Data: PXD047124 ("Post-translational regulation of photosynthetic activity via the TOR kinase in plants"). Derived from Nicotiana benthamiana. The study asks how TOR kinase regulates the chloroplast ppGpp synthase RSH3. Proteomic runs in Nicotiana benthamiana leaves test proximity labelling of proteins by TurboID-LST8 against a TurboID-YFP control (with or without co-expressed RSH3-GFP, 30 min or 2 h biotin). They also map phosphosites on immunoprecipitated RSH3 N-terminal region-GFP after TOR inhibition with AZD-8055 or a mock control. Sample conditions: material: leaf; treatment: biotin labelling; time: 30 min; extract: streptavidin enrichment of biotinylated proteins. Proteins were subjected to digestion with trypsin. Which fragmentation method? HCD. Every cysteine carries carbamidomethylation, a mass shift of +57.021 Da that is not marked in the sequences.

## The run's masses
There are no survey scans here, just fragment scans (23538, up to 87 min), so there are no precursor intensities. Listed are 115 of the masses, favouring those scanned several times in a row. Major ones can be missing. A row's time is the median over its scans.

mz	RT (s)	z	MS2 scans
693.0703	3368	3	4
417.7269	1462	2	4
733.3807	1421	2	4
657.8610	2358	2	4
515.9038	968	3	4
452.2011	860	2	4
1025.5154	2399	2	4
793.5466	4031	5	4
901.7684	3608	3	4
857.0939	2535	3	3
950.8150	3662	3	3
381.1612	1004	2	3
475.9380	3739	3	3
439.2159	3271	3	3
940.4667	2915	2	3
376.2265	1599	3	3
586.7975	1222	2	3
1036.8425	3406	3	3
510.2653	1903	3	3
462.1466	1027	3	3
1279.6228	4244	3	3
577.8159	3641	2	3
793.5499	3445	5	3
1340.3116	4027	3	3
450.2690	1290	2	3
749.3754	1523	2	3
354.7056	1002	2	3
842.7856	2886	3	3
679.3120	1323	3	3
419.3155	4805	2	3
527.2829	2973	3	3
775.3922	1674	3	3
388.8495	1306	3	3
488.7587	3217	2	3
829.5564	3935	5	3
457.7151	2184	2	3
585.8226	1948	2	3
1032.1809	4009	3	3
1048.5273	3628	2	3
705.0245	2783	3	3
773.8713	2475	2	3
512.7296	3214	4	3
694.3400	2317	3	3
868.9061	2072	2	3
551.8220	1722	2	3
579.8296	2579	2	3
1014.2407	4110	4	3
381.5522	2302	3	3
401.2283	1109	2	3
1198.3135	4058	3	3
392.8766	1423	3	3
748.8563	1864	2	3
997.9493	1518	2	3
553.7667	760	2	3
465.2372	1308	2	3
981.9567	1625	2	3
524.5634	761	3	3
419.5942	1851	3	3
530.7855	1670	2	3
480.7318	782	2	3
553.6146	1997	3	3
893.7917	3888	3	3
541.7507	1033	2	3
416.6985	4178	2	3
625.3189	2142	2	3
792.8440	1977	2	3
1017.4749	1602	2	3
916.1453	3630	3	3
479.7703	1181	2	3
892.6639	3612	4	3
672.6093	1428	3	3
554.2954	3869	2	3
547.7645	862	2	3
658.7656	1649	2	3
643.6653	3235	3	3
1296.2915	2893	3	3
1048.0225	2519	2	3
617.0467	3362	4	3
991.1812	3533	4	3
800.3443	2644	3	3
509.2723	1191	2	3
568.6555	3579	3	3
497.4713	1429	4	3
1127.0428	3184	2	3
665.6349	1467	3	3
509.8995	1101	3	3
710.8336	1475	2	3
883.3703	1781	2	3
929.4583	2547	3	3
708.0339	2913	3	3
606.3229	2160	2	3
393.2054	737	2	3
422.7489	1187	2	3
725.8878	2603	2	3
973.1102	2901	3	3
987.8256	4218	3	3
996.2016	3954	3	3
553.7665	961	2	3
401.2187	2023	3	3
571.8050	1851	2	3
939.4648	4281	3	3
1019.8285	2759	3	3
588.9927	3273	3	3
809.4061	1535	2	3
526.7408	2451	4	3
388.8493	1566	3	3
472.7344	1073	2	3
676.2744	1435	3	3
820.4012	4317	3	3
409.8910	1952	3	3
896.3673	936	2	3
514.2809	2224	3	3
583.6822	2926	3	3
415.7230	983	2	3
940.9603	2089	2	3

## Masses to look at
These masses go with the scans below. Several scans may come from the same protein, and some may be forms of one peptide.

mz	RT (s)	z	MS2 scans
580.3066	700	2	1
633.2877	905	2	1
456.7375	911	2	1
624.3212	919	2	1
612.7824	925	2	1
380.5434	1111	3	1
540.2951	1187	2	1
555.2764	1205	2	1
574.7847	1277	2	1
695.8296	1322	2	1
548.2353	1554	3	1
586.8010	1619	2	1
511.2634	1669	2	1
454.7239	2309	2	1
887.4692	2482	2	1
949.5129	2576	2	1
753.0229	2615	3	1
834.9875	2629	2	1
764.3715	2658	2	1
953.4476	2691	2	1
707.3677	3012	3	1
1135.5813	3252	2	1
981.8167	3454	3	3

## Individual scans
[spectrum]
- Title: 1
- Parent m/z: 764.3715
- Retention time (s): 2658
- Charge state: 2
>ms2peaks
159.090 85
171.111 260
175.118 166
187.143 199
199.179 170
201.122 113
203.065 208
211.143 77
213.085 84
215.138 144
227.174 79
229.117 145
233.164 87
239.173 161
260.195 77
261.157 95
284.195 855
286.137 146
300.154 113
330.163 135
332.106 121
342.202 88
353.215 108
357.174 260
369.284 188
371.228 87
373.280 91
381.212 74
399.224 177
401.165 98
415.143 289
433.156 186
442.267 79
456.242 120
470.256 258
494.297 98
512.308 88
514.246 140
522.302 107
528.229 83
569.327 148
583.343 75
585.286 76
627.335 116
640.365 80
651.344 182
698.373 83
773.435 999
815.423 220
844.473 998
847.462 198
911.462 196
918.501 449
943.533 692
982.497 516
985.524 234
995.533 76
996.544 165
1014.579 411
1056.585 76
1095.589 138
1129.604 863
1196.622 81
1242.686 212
Leading candidate: SDETIAM[+15.9949]IEAYLR - near certain
Source protein: Aconitate hydratase (LOC107759563, A0A1S3WZQ8, Nicotiana tabacum)
Labelled peaks: y1 = 175.118 | b2 = 203.065 | b3 = 332.106 | b4-H2O = 415.143 | b4 = 433.156 | y4 = 522.302 | b5-H2O = 528.229 | y5 = 651.344 | y7-CH4SO = 847.462 | y7 = 911.462 | y8-CH4SO = 918.501 | y8 = 982.497 | y9 = 1095.589 | y10 = 1196.622

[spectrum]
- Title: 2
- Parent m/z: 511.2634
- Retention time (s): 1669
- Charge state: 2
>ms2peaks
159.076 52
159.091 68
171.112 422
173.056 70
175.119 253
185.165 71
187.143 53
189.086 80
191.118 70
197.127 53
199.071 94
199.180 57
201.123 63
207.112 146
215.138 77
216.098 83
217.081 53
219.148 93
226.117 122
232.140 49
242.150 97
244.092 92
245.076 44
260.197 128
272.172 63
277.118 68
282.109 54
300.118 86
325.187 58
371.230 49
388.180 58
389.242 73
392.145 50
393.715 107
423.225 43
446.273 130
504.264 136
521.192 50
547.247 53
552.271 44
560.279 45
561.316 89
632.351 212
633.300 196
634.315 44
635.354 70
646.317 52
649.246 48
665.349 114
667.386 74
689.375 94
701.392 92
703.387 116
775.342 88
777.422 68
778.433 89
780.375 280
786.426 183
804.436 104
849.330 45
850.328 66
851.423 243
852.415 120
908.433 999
Leading candidate: IGAFEDELK - near certain
Source protein: Phenylalanine ammonia-lyase (TPA1, P25872, Nicotiana tabacum)
Labelled peaks: b2 = 171.112 | b3 = 242.150 | y2 = 260.197 | y3-H2O = 371.230 | y3 = 389.242 | internal-FED = 392.145 | y4 = 504.264 | y6 = 780.375 | y7 = 851.423 | y8 = 908.433

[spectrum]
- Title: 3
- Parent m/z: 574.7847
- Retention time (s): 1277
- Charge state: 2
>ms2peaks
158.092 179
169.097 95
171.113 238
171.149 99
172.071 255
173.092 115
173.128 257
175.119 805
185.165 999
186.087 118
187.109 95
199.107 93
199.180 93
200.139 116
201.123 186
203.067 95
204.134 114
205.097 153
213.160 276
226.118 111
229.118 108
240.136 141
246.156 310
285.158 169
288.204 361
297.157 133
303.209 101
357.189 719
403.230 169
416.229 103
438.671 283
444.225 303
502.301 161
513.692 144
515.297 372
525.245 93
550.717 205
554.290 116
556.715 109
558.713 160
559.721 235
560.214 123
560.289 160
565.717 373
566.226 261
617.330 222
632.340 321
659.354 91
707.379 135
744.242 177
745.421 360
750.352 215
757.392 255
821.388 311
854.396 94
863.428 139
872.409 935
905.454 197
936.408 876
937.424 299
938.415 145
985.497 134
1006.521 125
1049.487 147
Leading candidate: VLDGM[+15.9949]DVVER - near certain
Source protein: Peptidyl-prolyl cis-trans isomerase CYP26-2, chloroplastic (LOC104238142, A0A1U7XW54, Nicotiana sylvestris)
Labelled peaks: y1-NH3 = 158.092 | y1 = 175.119 | a2 = 185.165 | b2 = 213.160 | y3 = 403.230 | y4 = 502.301 | y9++ = 525.245 | y5 = 617.330 | y7 = 821.388 | y8-CH4SO = 872.409 | y8 = 936.408 | y9-CH4SO = 985.497 | y9 = 1049.487

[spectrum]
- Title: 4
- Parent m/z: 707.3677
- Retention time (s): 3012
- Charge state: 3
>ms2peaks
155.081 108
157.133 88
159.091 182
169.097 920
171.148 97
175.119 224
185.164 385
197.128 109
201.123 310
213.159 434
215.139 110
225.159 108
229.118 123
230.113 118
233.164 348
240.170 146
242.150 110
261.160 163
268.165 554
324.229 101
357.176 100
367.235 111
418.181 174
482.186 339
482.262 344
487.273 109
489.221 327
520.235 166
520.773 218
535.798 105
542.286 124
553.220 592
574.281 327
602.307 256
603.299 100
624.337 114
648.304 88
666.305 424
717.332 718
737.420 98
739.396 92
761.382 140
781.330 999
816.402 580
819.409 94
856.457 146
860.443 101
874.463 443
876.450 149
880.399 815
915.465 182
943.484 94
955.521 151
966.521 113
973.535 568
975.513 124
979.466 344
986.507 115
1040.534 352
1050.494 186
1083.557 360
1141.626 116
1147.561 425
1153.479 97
Leading candidate: VLLQDFTGVPAVVDLACM[+15.9949]R - near certain
Source protein: Aconitate hydratase (LOC107759563, A0A1S3WZQ8, Nicotiana tabacum)
Labelled peaks: internal-PA = 169.097 | y1 = 175.119 | a2 = 185.164 | internal-VP = 197.128 | internal-DL-CO = 201.123 | b2 = 213.159 | internal-DL = 229.118 | internal-LQ = 242.150 | internal-VPA = 268.165 | internal-LQD = 357.176 | internal-VPAV = 367.235 | y3 = 482.186 | internal-PAVVD = 482.262 | y4-CH4SO = 489.221 | y10-CH4SO++ = 542.286 | y4 = 553.220 | y10++ = 574.281 | y5-CH4SO = 602.307 | y5 = 666.305 | y6-CH4SO = 717.332 | y6 = 781.330 | y7-CH4SO = 816.402 | b8-H2O = 856.457 | b8 = 874.463 | y7 = 880.399 | y8-CH4SO = 915.465 | b9-H2O = 955.521 | b9 = 973.535 | y8 = 979.466 | y9-CH4SO = 986.507 | y9 = 1050.494 | y10-CH4SO = 1083.557 | b11 = 1141.626 | y10 = 1147.561

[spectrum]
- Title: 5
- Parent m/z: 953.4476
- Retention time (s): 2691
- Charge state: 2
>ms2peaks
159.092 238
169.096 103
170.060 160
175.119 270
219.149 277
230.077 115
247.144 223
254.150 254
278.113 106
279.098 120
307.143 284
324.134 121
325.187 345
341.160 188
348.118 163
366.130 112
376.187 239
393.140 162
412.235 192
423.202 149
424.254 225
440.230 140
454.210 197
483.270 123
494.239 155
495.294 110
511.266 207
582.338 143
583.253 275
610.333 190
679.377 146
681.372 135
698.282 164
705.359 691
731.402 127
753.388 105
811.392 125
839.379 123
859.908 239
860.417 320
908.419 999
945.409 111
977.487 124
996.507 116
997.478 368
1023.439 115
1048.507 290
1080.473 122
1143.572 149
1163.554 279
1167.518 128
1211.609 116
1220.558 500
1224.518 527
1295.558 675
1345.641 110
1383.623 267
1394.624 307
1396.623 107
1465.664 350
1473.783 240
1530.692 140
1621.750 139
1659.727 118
Leading candidate: FVEFYGDGMEGLSLADR - very likely
Source protein: Aconitate hydratase (LOC107759563, A0A1S3WZQ8, Nicotiana tabacum)
Labelled peaks: y1 = 175.119 | a2 = 219.149 | b2 = 247.144 | b3 = 376.187 | y7 = 731.402 | y10 = 1048.507 | y12 = 1220.558 | y13 = 1383.623 | y14 = 1530.692 | y15 = 1659.727

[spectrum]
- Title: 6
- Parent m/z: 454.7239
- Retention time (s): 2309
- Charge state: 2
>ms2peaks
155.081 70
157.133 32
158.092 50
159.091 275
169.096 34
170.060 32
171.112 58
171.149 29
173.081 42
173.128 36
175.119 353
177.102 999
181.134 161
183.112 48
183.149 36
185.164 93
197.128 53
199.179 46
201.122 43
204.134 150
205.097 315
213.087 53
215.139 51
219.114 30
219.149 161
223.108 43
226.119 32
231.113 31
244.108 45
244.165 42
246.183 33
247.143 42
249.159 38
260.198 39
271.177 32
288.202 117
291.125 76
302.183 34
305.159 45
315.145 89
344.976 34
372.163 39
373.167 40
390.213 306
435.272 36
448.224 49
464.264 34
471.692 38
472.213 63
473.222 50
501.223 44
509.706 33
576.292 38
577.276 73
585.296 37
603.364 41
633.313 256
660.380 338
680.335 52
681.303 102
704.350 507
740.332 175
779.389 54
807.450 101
Leading candidate: GFAGWWGK - near certain
Source protein: Protein TIC 55, chloroplastic (LOC104221378, A0A1U7VWH9, Nicotiana sylvestris)
Labelled peaks: imm. W = 159.091 | a2 = 177.102 | y2 = 204.134 | b2 = 205.097 | internal-FA = 219.114 | internal-GW = 244.108 | b4-H2O = 315.145 | internal-WW = 373.167 | y3 = 390.213 | b5-H2O = 501.223 | y4 = 576.292 | y5 = 633.313 | y6 = 704.350

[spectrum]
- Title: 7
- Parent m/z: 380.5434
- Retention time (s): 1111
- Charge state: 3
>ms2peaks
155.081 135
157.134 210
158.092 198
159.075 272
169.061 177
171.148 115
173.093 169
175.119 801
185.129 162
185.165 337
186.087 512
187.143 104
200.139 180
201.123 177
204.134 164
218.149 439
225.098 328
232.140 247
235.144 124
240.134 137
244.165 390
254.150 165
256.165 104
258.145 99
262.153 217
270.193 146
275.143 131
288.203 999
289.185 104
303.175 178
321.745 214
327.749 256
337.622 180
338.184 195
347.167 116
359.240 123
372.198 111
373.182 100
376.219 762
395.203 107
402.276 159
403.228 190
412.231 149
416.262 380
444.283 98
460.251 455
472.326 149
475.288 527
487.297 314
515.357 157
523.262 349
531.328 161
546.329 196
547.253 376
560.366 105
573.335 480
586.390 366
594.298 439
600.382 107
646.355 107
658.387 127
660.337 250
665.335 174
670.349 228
Leading candidate: SHLGQAAVSAAK - near certain
Source protein: Methylcrotonoyl-CoA carboxylase subunit alpha, mitochondrial (LOC104216169, A0A1U7VDQ2, Nicotiana sylvestris)
Labelled peaks: y2-H2O = 200.139 | y2-NH3 = 201.123 | y2 = 218.149 | b2 = 225.098 | internal-AVS-H2O = 240.134 | internal-AVS = 258.145 | y3 = 289.185 | b3 = 338.184 | y4 = 376.219 | b4 = 395.203 | y5 = 475.288 | b5 = 523.262 | y6 = 546.329 | b6 = 594.298 | b7 = 665.335

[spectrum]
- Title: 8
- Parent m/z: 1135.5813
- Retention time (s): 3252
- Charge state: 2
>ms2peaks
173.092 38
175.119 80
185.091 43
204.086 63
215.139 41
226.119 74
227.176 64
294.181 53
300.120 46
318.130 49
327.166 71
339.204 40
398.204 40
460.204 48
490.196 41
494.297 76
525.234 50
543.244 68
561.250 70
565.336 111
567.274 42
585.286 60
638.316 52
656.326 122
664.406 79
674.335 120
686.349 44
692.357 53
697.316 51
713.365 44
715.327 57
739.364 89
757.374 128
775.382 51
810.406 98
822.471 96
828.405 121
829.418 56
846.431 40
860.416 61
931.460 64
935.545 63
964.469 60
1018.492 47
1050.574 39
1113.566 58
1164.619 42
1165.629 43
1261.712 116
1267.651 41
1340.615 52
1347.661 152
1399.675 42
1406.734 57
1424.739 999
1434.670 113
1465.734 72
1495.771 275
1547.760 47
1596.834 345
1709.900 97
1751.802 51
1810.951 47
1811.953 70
Leading candidate: AATTDTLTAPYNDISAVASLFK - likely
Labelled peaks: internal-AT = 173.092 | internal-TL = 215.139 | b3-H2O = 226.119 | y2 = 294.181 | internal-TTD-H2O = 300.120 | internal-TTD = 318.130 | b4-H2O = 327.166 | b5 = 460.204 | internal-PYND = 490.196 | y4 = 494.297 | b6-H2O = 543.244 | b6 = 561.250 | y5 = 565.336 | b7-H2O = 656.326 | y6 = 664.406 | b7 = 674.335 | b8-H2O = 757.374 | b8 = 775.382 | y8 = 822.471 | b9-H2O = 828.405 | b9 = 846.431 | y9 = 935.545 | y10 = 1050.574 | y11 = 1164.619 | y11 13C = 1165.629 | y13-H2O = 1406.734 | y13 = 1424.739 | y14 = 1495.771 | y15 = 1596.834 | y16 = 1709.900 | y17 = 1810.951 | y17 13C = 1811.953

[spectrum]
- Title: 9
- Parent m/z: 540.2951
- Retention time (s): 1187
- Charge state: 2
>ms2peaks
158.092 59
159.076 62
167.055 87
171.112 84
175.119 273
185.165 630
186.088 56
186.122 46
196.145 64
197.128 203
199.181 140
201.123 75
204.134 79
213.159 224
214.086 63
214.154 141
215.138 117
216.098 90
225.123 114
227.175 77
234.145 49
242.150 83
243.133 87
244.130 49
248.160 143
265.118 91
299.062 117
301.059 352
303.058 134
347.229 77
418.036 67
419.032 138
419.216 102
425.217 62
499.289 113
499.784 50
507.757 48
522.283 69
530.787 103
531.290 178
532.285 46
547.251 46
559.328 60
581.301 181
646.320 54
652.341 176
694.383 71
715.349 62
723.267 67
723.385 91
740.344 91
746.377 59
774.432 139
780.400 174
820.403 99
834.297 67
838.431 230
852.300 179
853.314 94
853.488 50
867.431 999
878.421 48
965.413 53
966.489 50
Leading candidate: LVSGAAGVSYR - near certain
Source protein: Peptidyl-prolyl cis-trans isomerase CYP26-2, chloroplastic (LOC104238142, A0A1U7XW54, Nicotiana sylvestris)
Labelled peaks: y1-NH3 = 158.092 | y1 = 175.119 | a2 = 185.165 | b2 = 213.159 | internal-SGA = 216.098 | internal-VSG = 244.130 | y3 = 425.217 | b6 = 499.289 | precursor-H2O++ = 531.290 | y5 = 581.301 | y6 = 652.341 | y7 = 723.385 | y8 = 780.400 | y9 = 867.431 | y10 = 966.489

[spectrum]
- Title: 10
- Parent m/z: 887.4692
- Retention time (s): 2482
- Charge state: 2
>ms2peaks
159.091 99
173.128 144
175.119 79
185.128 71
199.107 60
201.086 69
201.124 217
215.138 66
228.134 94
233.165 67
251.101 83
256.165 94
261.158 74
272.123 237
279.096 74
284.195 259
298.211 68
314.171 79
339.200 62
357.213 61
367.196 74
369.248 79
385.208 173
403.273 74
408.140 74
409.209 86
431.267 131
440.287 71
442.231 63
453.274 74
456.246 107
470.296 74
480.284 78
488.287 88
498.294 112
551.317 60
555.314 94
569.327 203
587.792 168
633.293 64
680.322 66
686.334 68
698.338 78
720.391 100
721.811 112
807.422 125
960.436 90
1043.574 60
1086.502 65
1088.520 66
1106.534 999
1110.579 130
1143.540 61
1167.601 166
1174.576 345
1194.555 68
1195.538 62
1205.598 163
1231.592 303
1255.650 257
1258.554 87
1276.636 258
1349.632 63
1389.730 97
Leading candidate: EAALLAVPSDSPTIFDK - near certain
Source protein: 14 kDa zinc-binding protein (LOC104227225, A0A1U7WSS3, Nicotiana sylvestris)
Labelled peaks: b2 = 201.086 | internal-AAL = 256.165 | b3 = 272.123 | internal-LAV = 284.195 | internal-ALL = 298.211 | a4 = 357.213 | b4-H2O = 367.196 | internal-AALL = 369.248 | b4 = 385.208 | y3 = 409.209 | a5 = 470.296 | b5-H2O = 480.284 | b5 = 498.294 | b6-H2O = 551.317 | b6 = 569.327 | y6 = 720.391 | y7 = 807.422 | y10-H2O = 1088.520 | y10 = 1106.534 | y11 = 1205.598 | y12 = 1276.636 | y13 = 1389.730

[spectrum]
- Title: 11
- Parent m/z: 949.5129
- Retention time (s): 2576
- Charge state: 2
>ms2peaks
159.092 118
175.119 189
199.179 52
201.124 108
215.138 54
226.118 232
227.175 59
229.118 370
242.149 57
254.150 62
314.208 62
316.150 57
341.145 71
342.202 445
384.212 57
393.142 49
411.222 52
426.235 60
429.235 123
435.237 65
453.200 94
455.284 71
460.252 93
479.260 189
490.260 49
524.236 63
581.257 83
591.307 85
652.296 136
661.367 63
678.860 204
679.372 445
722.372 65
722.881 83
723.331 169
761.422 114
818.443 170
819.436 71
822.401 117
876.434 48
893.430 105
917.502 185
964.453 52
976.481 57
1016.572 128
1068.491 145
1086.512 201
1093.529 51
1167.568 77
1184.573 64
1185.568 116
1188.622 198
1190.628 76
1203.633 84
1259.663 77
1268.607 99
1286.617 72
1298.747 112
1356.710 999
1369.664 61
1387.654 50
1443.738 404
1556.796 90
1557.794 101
Leading candidate: VELLSPAGDVVSSALSTPR - near certain
Source protein: Nodal modulator 3 (LOC104221427, A0A1U7VWN5, Nicotiana sylvestris)
Labelled peaks: y1 = 175.119 | internal-LL-CO = 199.179 | a2 = 201.124 | internal-PAG = 226.118 | internal-LL = 227.175 | b2 = 229.118 | a3 = 314.208 | internal-PAGD = 341.145 | b3 = 342.202 | b4 = 455.284 | y4 = 460.252 | y14++ = 678.860 | y15++ = 722.372 | y8 = 818.443 | y9 = 917.502 | y10 = 1016.572 | y12 = 1188.622 | y13 = 1259.663 | y14 = 1356.710 | y15 = 1443.738

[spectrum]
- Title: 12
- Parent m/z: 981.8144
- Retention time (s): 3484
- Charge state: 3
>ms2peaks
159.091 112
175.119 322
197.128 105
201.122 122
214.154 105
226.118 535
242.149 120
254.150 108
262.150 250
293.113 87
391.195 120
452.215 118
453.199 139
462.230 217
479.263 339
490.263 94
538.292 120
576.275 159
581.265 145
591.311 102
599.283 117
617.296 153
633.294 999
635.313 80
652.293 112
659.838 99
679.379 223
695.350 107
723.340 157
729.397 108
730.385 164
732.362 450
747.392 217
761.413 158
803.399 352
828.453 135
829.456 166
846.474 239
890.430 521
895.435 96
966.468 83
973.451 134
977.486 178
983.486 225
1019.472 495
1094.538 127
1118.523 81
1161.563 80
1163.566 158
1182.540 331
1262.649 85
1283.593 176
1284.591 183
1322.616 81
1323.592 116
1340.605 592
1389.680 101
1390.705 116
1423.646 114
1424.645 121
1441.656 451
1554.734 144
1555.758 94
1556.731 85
Leading candidate: no peptide assigned

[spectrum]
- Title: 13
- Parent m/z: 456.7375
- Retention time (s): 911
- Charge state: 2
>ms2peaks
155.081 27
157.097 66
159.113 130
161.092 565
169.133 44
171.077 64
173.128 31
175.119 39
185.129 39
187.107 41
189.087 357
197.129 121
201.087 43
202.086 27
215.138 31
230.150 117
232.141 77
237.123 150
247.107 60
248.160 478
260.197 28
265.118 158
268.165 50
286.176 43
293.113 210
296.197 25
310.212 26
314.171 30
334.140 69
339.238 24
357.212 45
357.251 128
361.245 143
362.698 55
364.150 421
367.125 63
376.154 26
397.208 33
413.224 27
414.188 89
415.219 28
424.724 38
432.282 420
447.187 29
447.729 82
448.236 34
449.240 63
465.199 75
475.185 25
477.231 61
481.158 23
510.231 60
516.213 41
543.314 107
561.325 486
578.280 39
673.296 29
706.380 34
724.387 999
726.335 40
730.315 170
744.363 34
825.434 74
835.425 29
Leading candidate: STYEAITK - near certain
Source protein: Aconitate hydratase (LOC107759563, A0A1S3WZQ8, Nicotiana tabacum)
Labelled peaks: a2 = 161.092 | b2-H2O = 171.077 | internal-AI = 185.129 | b2 = 189.087 | internal-IT-H2O = 197.129 | internal-EA = 201.087 | internal-IT = 215.138 | y2-H2O = 230.150 | internal-TY-CO = 237.123 | internal-TY-H2O = 247.107 | y2 = 248.160 | internal-TY = 265.118 | internal-AIT-H2O = 268.165 | internal-AIT = 286.176 | internal-YE = 293.113 | internal-EAI = 314.171 | b3-H2O = 334.140 | y3 = 361.245 | y6++ = 362.698 | internal-YEA = 364.150 | y7++ = 413.224 | internal-EAIT = 415.219 | y4 = 432.282 | precursor-H2O++ = 447.729 | internal-TYEA = 465.199 | internal-YEAI = 477.231 | y5-H2O = 543.314 | y5 = 561.325 | y6-H2O = 706.380 | y6 = 724.387 | y7 = 825.434

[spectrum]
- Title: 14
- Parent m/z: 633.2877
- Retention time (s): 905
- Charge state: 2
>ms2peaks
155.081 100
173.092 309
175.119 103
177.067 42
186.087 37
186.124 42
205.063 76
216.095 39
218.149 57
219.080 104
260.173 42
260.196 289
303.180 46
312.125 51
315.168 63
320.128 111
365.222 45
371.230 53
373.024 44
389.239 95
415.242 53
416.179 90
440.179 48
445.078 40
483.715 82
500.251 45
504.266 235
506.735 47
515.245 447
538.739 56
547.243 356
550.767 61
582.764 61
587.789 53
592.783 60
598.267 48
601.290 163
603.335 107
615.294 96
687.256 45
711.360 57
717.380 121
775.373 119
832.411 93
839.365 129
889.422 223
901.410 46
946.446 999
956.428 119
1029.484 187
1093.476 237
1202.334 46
Leading candidate: TAM[+15.9949]GGDNVDEIK - near certain
Source protein: Heat shock 70 kDa protein, mitochondrial-like (LOC104220313, A0A1U7VNH8, Nicotiana sylvestris)
Labelled peaks: b2-H2O = 155.081 | b2 = 173.092 | internal-M[+15.9949]G = 205.063 | internal-AM[+15.9949] = 219.080 | y2 = 260.196 | b3 = 320.128 | y3-H2O = 371.230 | y3 = 389.239 | y4 = 504.266 | y10-CH4SO++ = 515.245 | y10++ = 547.243 | y11-CH4SO++ = 550.767 | y11++ = 582.764 | precursor-CH4SO++ = 601.290 | y5 = 603.335 | y6 = 717.380 | y7 = 832.411 | y8 = 889.422 | y9 = 946.446 | y10-CH4SO = 1029.484 | y10 = 1093.476

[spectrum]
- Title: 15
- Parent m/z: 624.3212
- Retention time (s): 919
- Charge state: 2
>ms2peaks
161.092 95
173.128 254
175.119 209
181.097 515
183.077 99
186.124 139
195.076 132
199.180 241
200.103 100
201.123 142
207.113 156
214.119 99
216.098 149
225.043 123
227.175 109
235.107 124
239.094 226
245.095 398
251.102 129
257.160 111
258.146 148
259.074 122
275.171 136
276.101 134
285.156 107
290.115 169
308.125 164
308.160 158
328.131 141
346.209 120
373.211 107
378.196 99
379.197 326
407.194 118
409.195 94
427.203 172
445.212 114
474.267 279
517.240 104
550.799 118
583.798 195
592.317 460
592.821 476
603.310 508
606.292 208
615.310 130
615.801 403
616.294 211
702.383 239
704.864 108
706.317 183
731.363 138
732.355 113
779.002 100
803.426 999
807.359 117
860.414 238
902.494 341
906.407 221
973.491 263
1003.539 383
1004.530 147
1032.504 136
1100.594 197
Leading candidate: M[+15.9949]PTVTVEQAQK - likely
Labelled peaks: b2-CH4SO = 181.097 | b2 = 245.095 | y2-H2O = 257.160 | y2-NH3 = 258.146 | y2 = 275.171 | b3-H2O = 328.131 | y3 = 346.209 | b4-H2O = 427.203 | b4 = 445.212 | y4 = 474.267 | y10++ = 550.799 | precursor-CH4SO++ = 592.317 | precursor-CH4SO++ 13C = 592.821 | y5 = 603.310 | precursor-H2O++ = 615.310 | precursor-NH3++ = 615.801 | y6 = 702.383 | y7 = 803.426 | y8 = 902.494 | y9 = 1003.539 | y10 = 1100.594

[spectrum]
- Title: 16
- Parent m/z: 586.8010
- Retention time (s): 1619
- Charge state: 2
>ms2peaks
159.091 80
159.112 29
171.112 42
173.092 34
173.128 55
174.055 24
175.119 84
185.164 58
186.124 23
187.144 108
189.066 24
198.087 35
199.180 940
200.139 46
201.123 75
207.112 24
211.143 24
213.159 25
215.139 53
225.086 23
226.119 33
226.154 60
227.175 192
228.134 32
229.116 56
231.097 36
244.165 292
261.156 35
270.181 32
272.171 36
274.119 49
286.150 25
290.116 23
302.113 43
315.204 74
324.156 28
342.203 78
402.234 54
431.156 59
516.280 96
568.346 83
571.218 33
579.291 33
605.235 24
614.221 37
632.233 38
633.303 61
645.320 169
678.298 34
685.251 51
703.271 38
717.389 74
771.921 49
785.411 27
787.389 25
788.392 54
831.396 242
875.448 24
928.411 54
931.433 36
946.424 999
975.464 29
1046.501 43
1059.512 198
Leading candidate: IIDWENSAPK - near certain
Source protein: Aconitate hydratase (LOC107759563, A0A1S3WZQ8, Nicotiana tabacum)
Labelled peaks: imm. W = 159.091 | a2 = 199.180 | internal-ID-CO = 201.123 | y2-H2O = 226.154 | b2 = 227.175 | internal-ID = 229.116 | y2 = 244.165 | internal-DW-CO = 274.119 | internal-DW = 302.113 | y3 = 315.204 | b3 = 342.203 | y4 = 402.234 | internal-DWE = 431.156 | y5 = 516.280 | y6 = 645.320 | y7 = 831.396 | y8-H2O = 928.411 | y8 = 946.424 | y9 = 1059.512

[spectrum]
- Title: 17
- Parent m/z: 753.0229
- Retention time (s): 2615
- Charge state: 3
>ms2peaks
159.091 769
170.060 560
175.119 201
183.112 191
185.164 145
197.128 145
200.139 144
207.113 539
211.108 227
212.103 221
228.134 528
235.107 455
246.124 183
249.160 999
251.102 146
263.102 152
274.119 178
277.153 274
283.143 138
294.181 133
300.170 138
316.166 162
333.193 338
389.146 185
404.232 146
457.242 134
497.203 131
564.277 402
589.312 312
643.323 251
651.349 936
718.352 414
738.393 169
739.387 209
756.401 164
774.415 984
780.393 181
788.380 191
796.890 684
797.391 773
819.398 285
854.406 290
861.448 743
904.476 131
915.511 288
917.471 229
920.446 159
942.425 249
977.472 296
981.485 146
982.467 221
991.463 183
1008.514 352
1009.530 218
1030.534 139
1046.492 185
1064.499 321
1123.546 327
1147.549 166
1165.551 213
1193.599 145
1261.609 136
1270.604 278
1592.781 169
Leading candidate: LYSWDPNSTYIHEPPYFK - near certain
Source protein: Aconitate hydratase (LOC107759563, A0A1S3WZQ8, Nicotiana tabacum)
Labelled peaks: imm. W = 159.091 | a2 = 249.160 | b2 = 277.153 | y2 = 294.181 | internal-SWD = 389.146 | y3 = 457.242 | y5 = 651.349 | y6 = 780.393 | y13-NH3++ = 788.380 | y13++ = 796.890 | y13++ 13C = 797.391 | y14++ = 854.406 | y8 = 1030.534 | y9 = 1193.599 | y13 = 1592.781

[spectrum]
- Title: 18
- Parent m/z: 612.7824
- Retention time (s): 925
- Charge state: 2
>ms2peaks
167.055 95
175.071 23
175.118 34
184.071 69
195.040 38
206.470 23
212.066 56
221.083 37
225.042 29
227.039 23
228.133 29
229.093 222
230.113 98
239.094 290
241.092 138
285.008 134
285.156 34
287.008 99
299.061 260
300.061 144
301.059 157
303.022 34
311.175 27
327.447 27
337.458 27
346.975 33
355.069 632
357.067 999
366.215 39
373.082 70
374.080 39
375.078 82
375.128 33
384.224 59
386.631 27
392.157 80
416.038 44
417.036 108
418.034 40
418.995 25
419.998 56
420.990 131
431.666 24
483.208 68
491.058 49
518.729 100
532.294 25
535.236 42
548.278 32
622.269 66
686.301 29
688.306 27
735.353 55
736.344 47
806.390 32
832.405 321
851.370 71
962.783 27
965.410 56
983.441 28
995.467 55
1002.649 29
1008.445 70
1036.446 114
Leading candidate: NNYPISSGEDK via the M+1 peak - near certain
Source protein: Nodal modulator 3 (LOC104221427, A0A1U7VWN5, Nicotiana sylvestris)
Labelled peaks: b2-NH3 = 212.066 | b2 = 229.093 | b3-NH3 = 375.128 | b3 = 392.157 | y5 = 535.236 | y6 = 622.269 | y7 = 735.353 | y8 = 832.405 | y9 = 995.467

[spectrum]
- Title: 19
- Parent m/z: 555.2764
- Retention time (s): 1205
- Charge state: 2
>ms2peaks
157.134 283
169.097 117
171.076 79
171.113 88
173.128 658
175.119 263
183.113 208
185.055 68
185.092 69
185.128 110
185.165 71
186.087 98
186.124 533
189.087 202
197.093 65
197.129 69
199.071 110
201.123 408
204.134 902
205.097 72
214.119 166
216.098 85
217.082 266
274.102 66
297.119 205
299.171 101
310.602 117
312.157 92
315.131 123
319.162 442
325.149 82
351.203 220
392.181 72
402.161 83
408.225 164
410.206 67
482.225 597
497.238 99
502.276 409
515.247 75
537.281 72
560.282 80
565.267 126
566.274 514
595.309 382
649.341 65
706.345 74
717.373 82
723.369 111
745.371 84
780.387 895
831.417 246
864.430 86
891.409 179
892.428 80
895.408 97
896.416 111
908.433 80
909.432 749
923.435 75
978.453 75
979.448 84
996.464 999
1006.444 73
Leading candidate: LSEGQLYDGK - near certain
Source protein: Protein TIC 55, chloroplastic (LOC104221378, A0A1U7VWH9, Nicotiana sylvestris)
Labelled peaks: a2 = 173.128 | b2-H2O = 183.113 | internal-GQ = 186.087 | y2-H2O = 186.124 | internal-SE-CO = 189.087 | internal-SE-H2O = 199.071 | b2 = 201.123 | y2 = 204.134 | internal-SE = 217.082 | internal-SEG = 274.102 | internal-EGQ-H2O = 297.119 | internal-GQL = 299.171 | b3-H2O = 312.157 | internal-EGQ = 315.131 | y3 = 319.162 | internal-LYD = 392.181 | internal-SEGQ = 402.161 | y4 = 482.225 | b5-H2O = 497.238 | b5 = 515.247 | y5 = 595.309 | y6-NH3 = 706.345 | y6 = 723.369 | y7 = 780.387 | y8 = 909.432 | y9-H2O = 978.453 | y9-H2O 13C = 979.448 | y9 = 996.464

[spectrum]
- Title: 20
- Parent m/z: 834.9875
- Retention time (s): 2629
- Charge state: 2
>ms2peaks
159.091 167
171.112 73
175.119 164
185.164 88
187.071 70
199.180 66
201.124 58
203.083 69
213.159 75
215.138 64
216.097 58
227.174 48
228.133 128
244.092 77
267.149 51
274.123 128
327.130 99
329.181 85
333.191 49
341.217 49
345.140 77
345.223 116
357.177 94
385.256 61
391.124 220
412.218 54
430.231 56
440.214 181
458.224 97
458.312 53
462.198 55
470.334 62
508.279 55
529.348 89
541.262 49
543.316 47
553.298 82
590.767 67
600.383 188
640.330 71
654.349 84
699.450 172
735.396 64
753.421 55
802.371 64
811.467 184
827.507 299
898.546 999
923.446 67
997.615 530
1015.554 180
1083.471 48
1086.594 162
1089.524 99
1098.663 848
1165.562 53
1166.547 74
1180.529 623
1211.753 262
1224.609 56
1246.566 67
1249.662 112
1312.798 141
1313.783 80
Leading candidate: LGGETLTVAQVAAIAVR - near certain
Source protein: a variant or close relative of Phenylalanine ammonia-lyase (TPA1, P25872, Nicotiana tabacum)
Labelled peaks: b2 = 171.112 | y1 = 175.119 | internal-GE = 187.071 | internal-TV = 201.124 | internal-TL = 215.138 | b3 = 228.133 | internal-GGE = 244.092 | a4 = 329.181 | internal-GGET = 345.140 | y3 = 345.223 | b4 = 357.177 | a5 = 430.231 | b5-H2O = 440.214 | b5 = 458.224 | y4 = 458.312 | y5 = 529.348 | b6-H2O = 553.298 | y6 = 600.383 | b7-H2O = 654.349 | y7 = 699.450 | b8-H2O = 753.421 | y8 = 827.507 | y9 = 898.546 | y10 = 997.615 | y11 = 1098.663 | y12 = 1211.753 | y13 = 1312.798

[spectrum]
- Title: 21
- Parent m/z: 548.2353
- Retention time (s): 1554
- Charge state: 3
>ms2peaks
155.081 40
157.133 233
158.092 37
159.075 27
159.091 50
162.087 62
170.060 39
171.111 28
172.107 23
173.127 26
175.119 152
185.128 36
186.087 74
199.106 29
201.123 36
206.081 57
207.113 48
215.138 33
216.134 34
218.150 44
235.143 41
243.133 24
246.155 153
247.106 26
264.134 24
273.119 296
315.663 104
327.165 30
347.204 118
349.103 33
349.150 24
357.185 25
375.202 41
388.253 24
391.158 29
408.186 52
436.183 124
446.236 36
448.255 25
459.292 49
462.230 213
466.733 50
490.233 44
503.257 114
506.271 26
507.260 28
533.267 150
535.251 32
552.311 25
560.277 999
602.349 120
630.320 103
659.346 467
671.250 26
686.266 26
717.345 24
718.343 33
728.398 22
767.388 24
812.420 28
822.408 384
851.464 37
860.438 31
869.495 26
Leading candidate: no confident match

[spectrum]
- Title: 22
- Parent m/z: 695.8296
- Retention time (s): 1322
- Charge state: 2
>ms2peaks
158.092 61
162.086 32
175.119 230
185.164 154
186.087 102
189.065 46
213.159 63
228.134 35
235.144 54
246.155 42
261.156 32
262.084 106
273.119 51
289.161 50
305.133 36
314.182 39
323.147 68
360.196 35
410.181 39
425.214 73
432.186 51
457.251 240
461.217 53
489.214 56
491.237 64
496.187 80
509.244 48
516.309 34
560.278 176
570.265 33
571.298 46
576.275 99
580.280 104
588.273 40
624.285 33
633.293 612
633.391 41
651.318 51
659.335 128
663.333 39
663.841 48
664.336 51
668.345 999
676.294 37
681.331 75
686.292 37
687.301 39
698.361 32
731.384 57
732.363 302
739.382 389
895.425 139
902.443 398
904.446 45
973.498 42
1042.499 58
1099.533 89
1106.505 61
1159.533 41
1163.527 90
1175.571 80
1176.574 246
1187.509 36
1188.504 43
Leading candidate: GGIGGM[+15.9949]YAPNPANR - near certain
Source protein: Protein TIC 55, chloroplastic (LOC104221378, A0A1U7VWH9, Nicotiana sylvestris)
Labelled peaks: y1-NH3 = 158.092 | y1 = 175.119 | internal-AN = 186.087 | b3 = 228.134 | internal-GGM[+15.9949] = 262.084 | y2 = 289.161 | y3 = 360.196 | b6-CH4SO = 425.214 | y4 = 457.251 | a6 = 461.217 | b6 = 489.214 | y5 = 571.298 | b7-CH4SO = 588.273 | y6-NH3 = 651.318 | y6 = 668.345 | y7 = 739.382 | y8 = 902.443 | y10-CH4SO = 1042.499 | y11-CH4SO = 1099.533 | y10 = 1106.505 | y11 = 1163.527

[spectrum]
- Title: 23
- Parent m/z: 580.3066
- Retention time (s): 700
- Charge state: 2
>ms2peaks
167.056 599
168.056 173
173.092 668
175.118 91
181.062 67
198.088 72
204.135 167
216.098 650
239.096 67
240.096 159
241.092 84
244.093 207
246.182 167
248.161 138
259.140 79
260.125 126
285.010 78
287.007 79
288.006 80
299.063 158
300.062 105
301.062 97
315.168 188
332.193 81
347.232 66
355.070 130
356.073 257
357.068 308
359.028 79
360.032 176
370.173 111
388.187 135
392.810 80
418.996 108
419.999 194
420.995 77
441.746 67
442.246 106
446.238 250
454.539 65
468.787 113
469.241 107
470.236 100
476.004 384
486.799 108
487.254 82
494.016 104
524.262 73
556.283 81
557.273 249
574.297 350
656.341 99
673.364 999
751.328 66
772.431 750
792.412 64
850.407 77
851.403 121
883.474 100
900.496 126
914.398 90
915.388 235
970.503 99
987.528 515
Leading candidate: TASQVVQNQGK - near certain
Source protein: Ribulose bisphosphate carboxylase/oxygenase activase, chloroplastic (LOC104221123, A0A1U7VR86, Nicotiana sylvestris)
Labelled peaks: b2 = 173.092 | internal-SQ-H2O = 198.088 | y2 = 204.135 | internal-SQ = 216.098 | b3 = 260.125 | y3-NH3 = 315.168 | y3 = 332.193 | b4-H2O = 370.173 | b4 = 388.187 | y4 = 446.238 | b5-H2O = 469.241 | internal-VQNQ = 470.236 | b5 = 487.254 | y5-NH3 = 557.273 | y5 = 574.297 | y6-NH3 = 656.341 | y6 = 673.364 | y7 = 772.431 | y8-NH3 = 883.474 | y8 = 900.496 | y9-NH3 = 970.503 | y9 = 987.528

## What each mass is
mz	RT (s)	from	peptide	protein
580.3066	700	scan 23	TASQVVQNQGK	Ribulose bisphosphate carboxylase/oxygenase activase, chloroplastic (A0A1U7VR86)
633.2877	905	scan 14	TAM[+15.9949]GGDNVDEIK	Heat shock 70 kDa protein, mitochondrial-like (A0A1U7VNH8)
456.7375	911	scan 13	STYEAITK	Aconitate hydratase (A0A1S3WZQ8)
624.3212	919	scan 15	M[+15.9949]PTVTVEQAQK (uncertain)	-
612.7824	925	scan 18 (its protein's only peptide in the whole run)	NNYPISSGEDK via the M+1 peak	Nodal modulator 3 (A0A1U7VWN5) (rests on one peptide)
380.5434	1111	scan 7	SHLGQAAVSAAK	Methylcrotonoyl-CoA carboxylase subunit alpha, mitochondrial (A0A1U7VDQ2)
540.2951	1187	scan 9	LVSGAAGVSYR	Peptidyl-prolyl cis-trans isomerase CYP26-2, chloroplastic (A0A1U7XW54)
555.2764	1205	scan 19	LSEGQLYDGK	Protein TIC 55, chloroplastic (A0A1U7VWH9)
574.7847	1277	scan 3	VLDGM[+15.9949]DVVER	Peptidyl-prolyl cis-trans isomerase CYP26-2, chloroplastic (A0A1U7XW54)
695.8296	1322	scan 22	GGIGGM[+15.9949]YAPNPANR	Protein TIC 55, chloroplastic (A0A1U7VWH9)
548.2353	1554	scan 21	unknown	-
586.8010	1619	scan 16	IIDWENSAPK	Aconitate hydratase (A0A1S3WZQ8)
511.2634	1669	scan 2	IGAFEDELK	TPA1
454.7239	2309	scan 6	GFAGWWGK	Protein TIC 55, chloroplastic (A0A1U7VWH9)
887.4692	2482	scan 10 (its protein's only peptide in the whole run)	EAALLAVPSDSPTIFDK	14 kDa zinc-binding protein (A0A1U7WSS3) (rests on one peptide)
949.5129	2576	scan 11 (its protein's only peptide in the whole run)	VELLSPAGDVVSSALSTPR	Nodal modulator 3 (A0A1U7VWN5) (rests on one peptide)
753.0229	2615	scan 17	LYSWDPNSTYIHEPPYFK	Aconitate hydratase (A0A1S3WZQ8)
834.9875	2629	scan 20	LGGETLTVAQVAAIAVR	a variant or close relative of TPA1
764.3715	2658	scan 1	SDETIAM[+15.9949]IEAYLR	Aconitate hydratase (A0A1S3WZQ8)
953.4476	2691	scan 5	FVEFYGDGMEGLSLADR	Aconitate hydratase (A0A1S3WZQ8)
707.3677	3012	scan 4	VLLQDFTGVPAVVDLACM[+15.9949]R	Aconitate hydratase (A0A1S3WZQ8)
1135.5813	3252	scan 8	AATTDTLTAPYNDISAVASLFK (uncertain)	-
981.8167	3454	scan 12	unknown	-

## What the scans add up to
- Scans 1, 4, 5, 13, 16 and 17: 6 peptides of Aconitate hydratase (LOC107759563, A0A1S3WZQ8, Nicotiana tabacum). These scans cover residues 166-175, 186-204, 380-396, 429-441, 714-721 and 736-753 of its 997 residues.
- Scans 2 and 20: 2 peptides of Phenylalanine ammonia-lyase (TPA1, P25872, Nicotiana tabacum) or of its close relatives.
- Scans 3 and 9: 2 peptides of Peptidyl-prolyl cis-trans isomerase CYP26-2, chloroplastic (LOC104238142, A0A1U7XW54, Nicotiana sylvestris). These scans cover residues 142-152 and 271-280 of its 330 residues.
- Scans 6, 19 and 22: 3 peptides of Protein TIC 55, chloroplastic (LOC104221378, A0A1U7VWH9, Nicotiana sylvestris). These scans cover residues 150-159, 287-294 and 464-477 of its 557 residues.
- Scans 11 and 18: 2 peptides of Nodal modulator 3 (LOC104221427, A0A1U7VWN5, Nicotiana sylvestris). These scans cover residues 156-174 and 558-568 of its 1203 residues.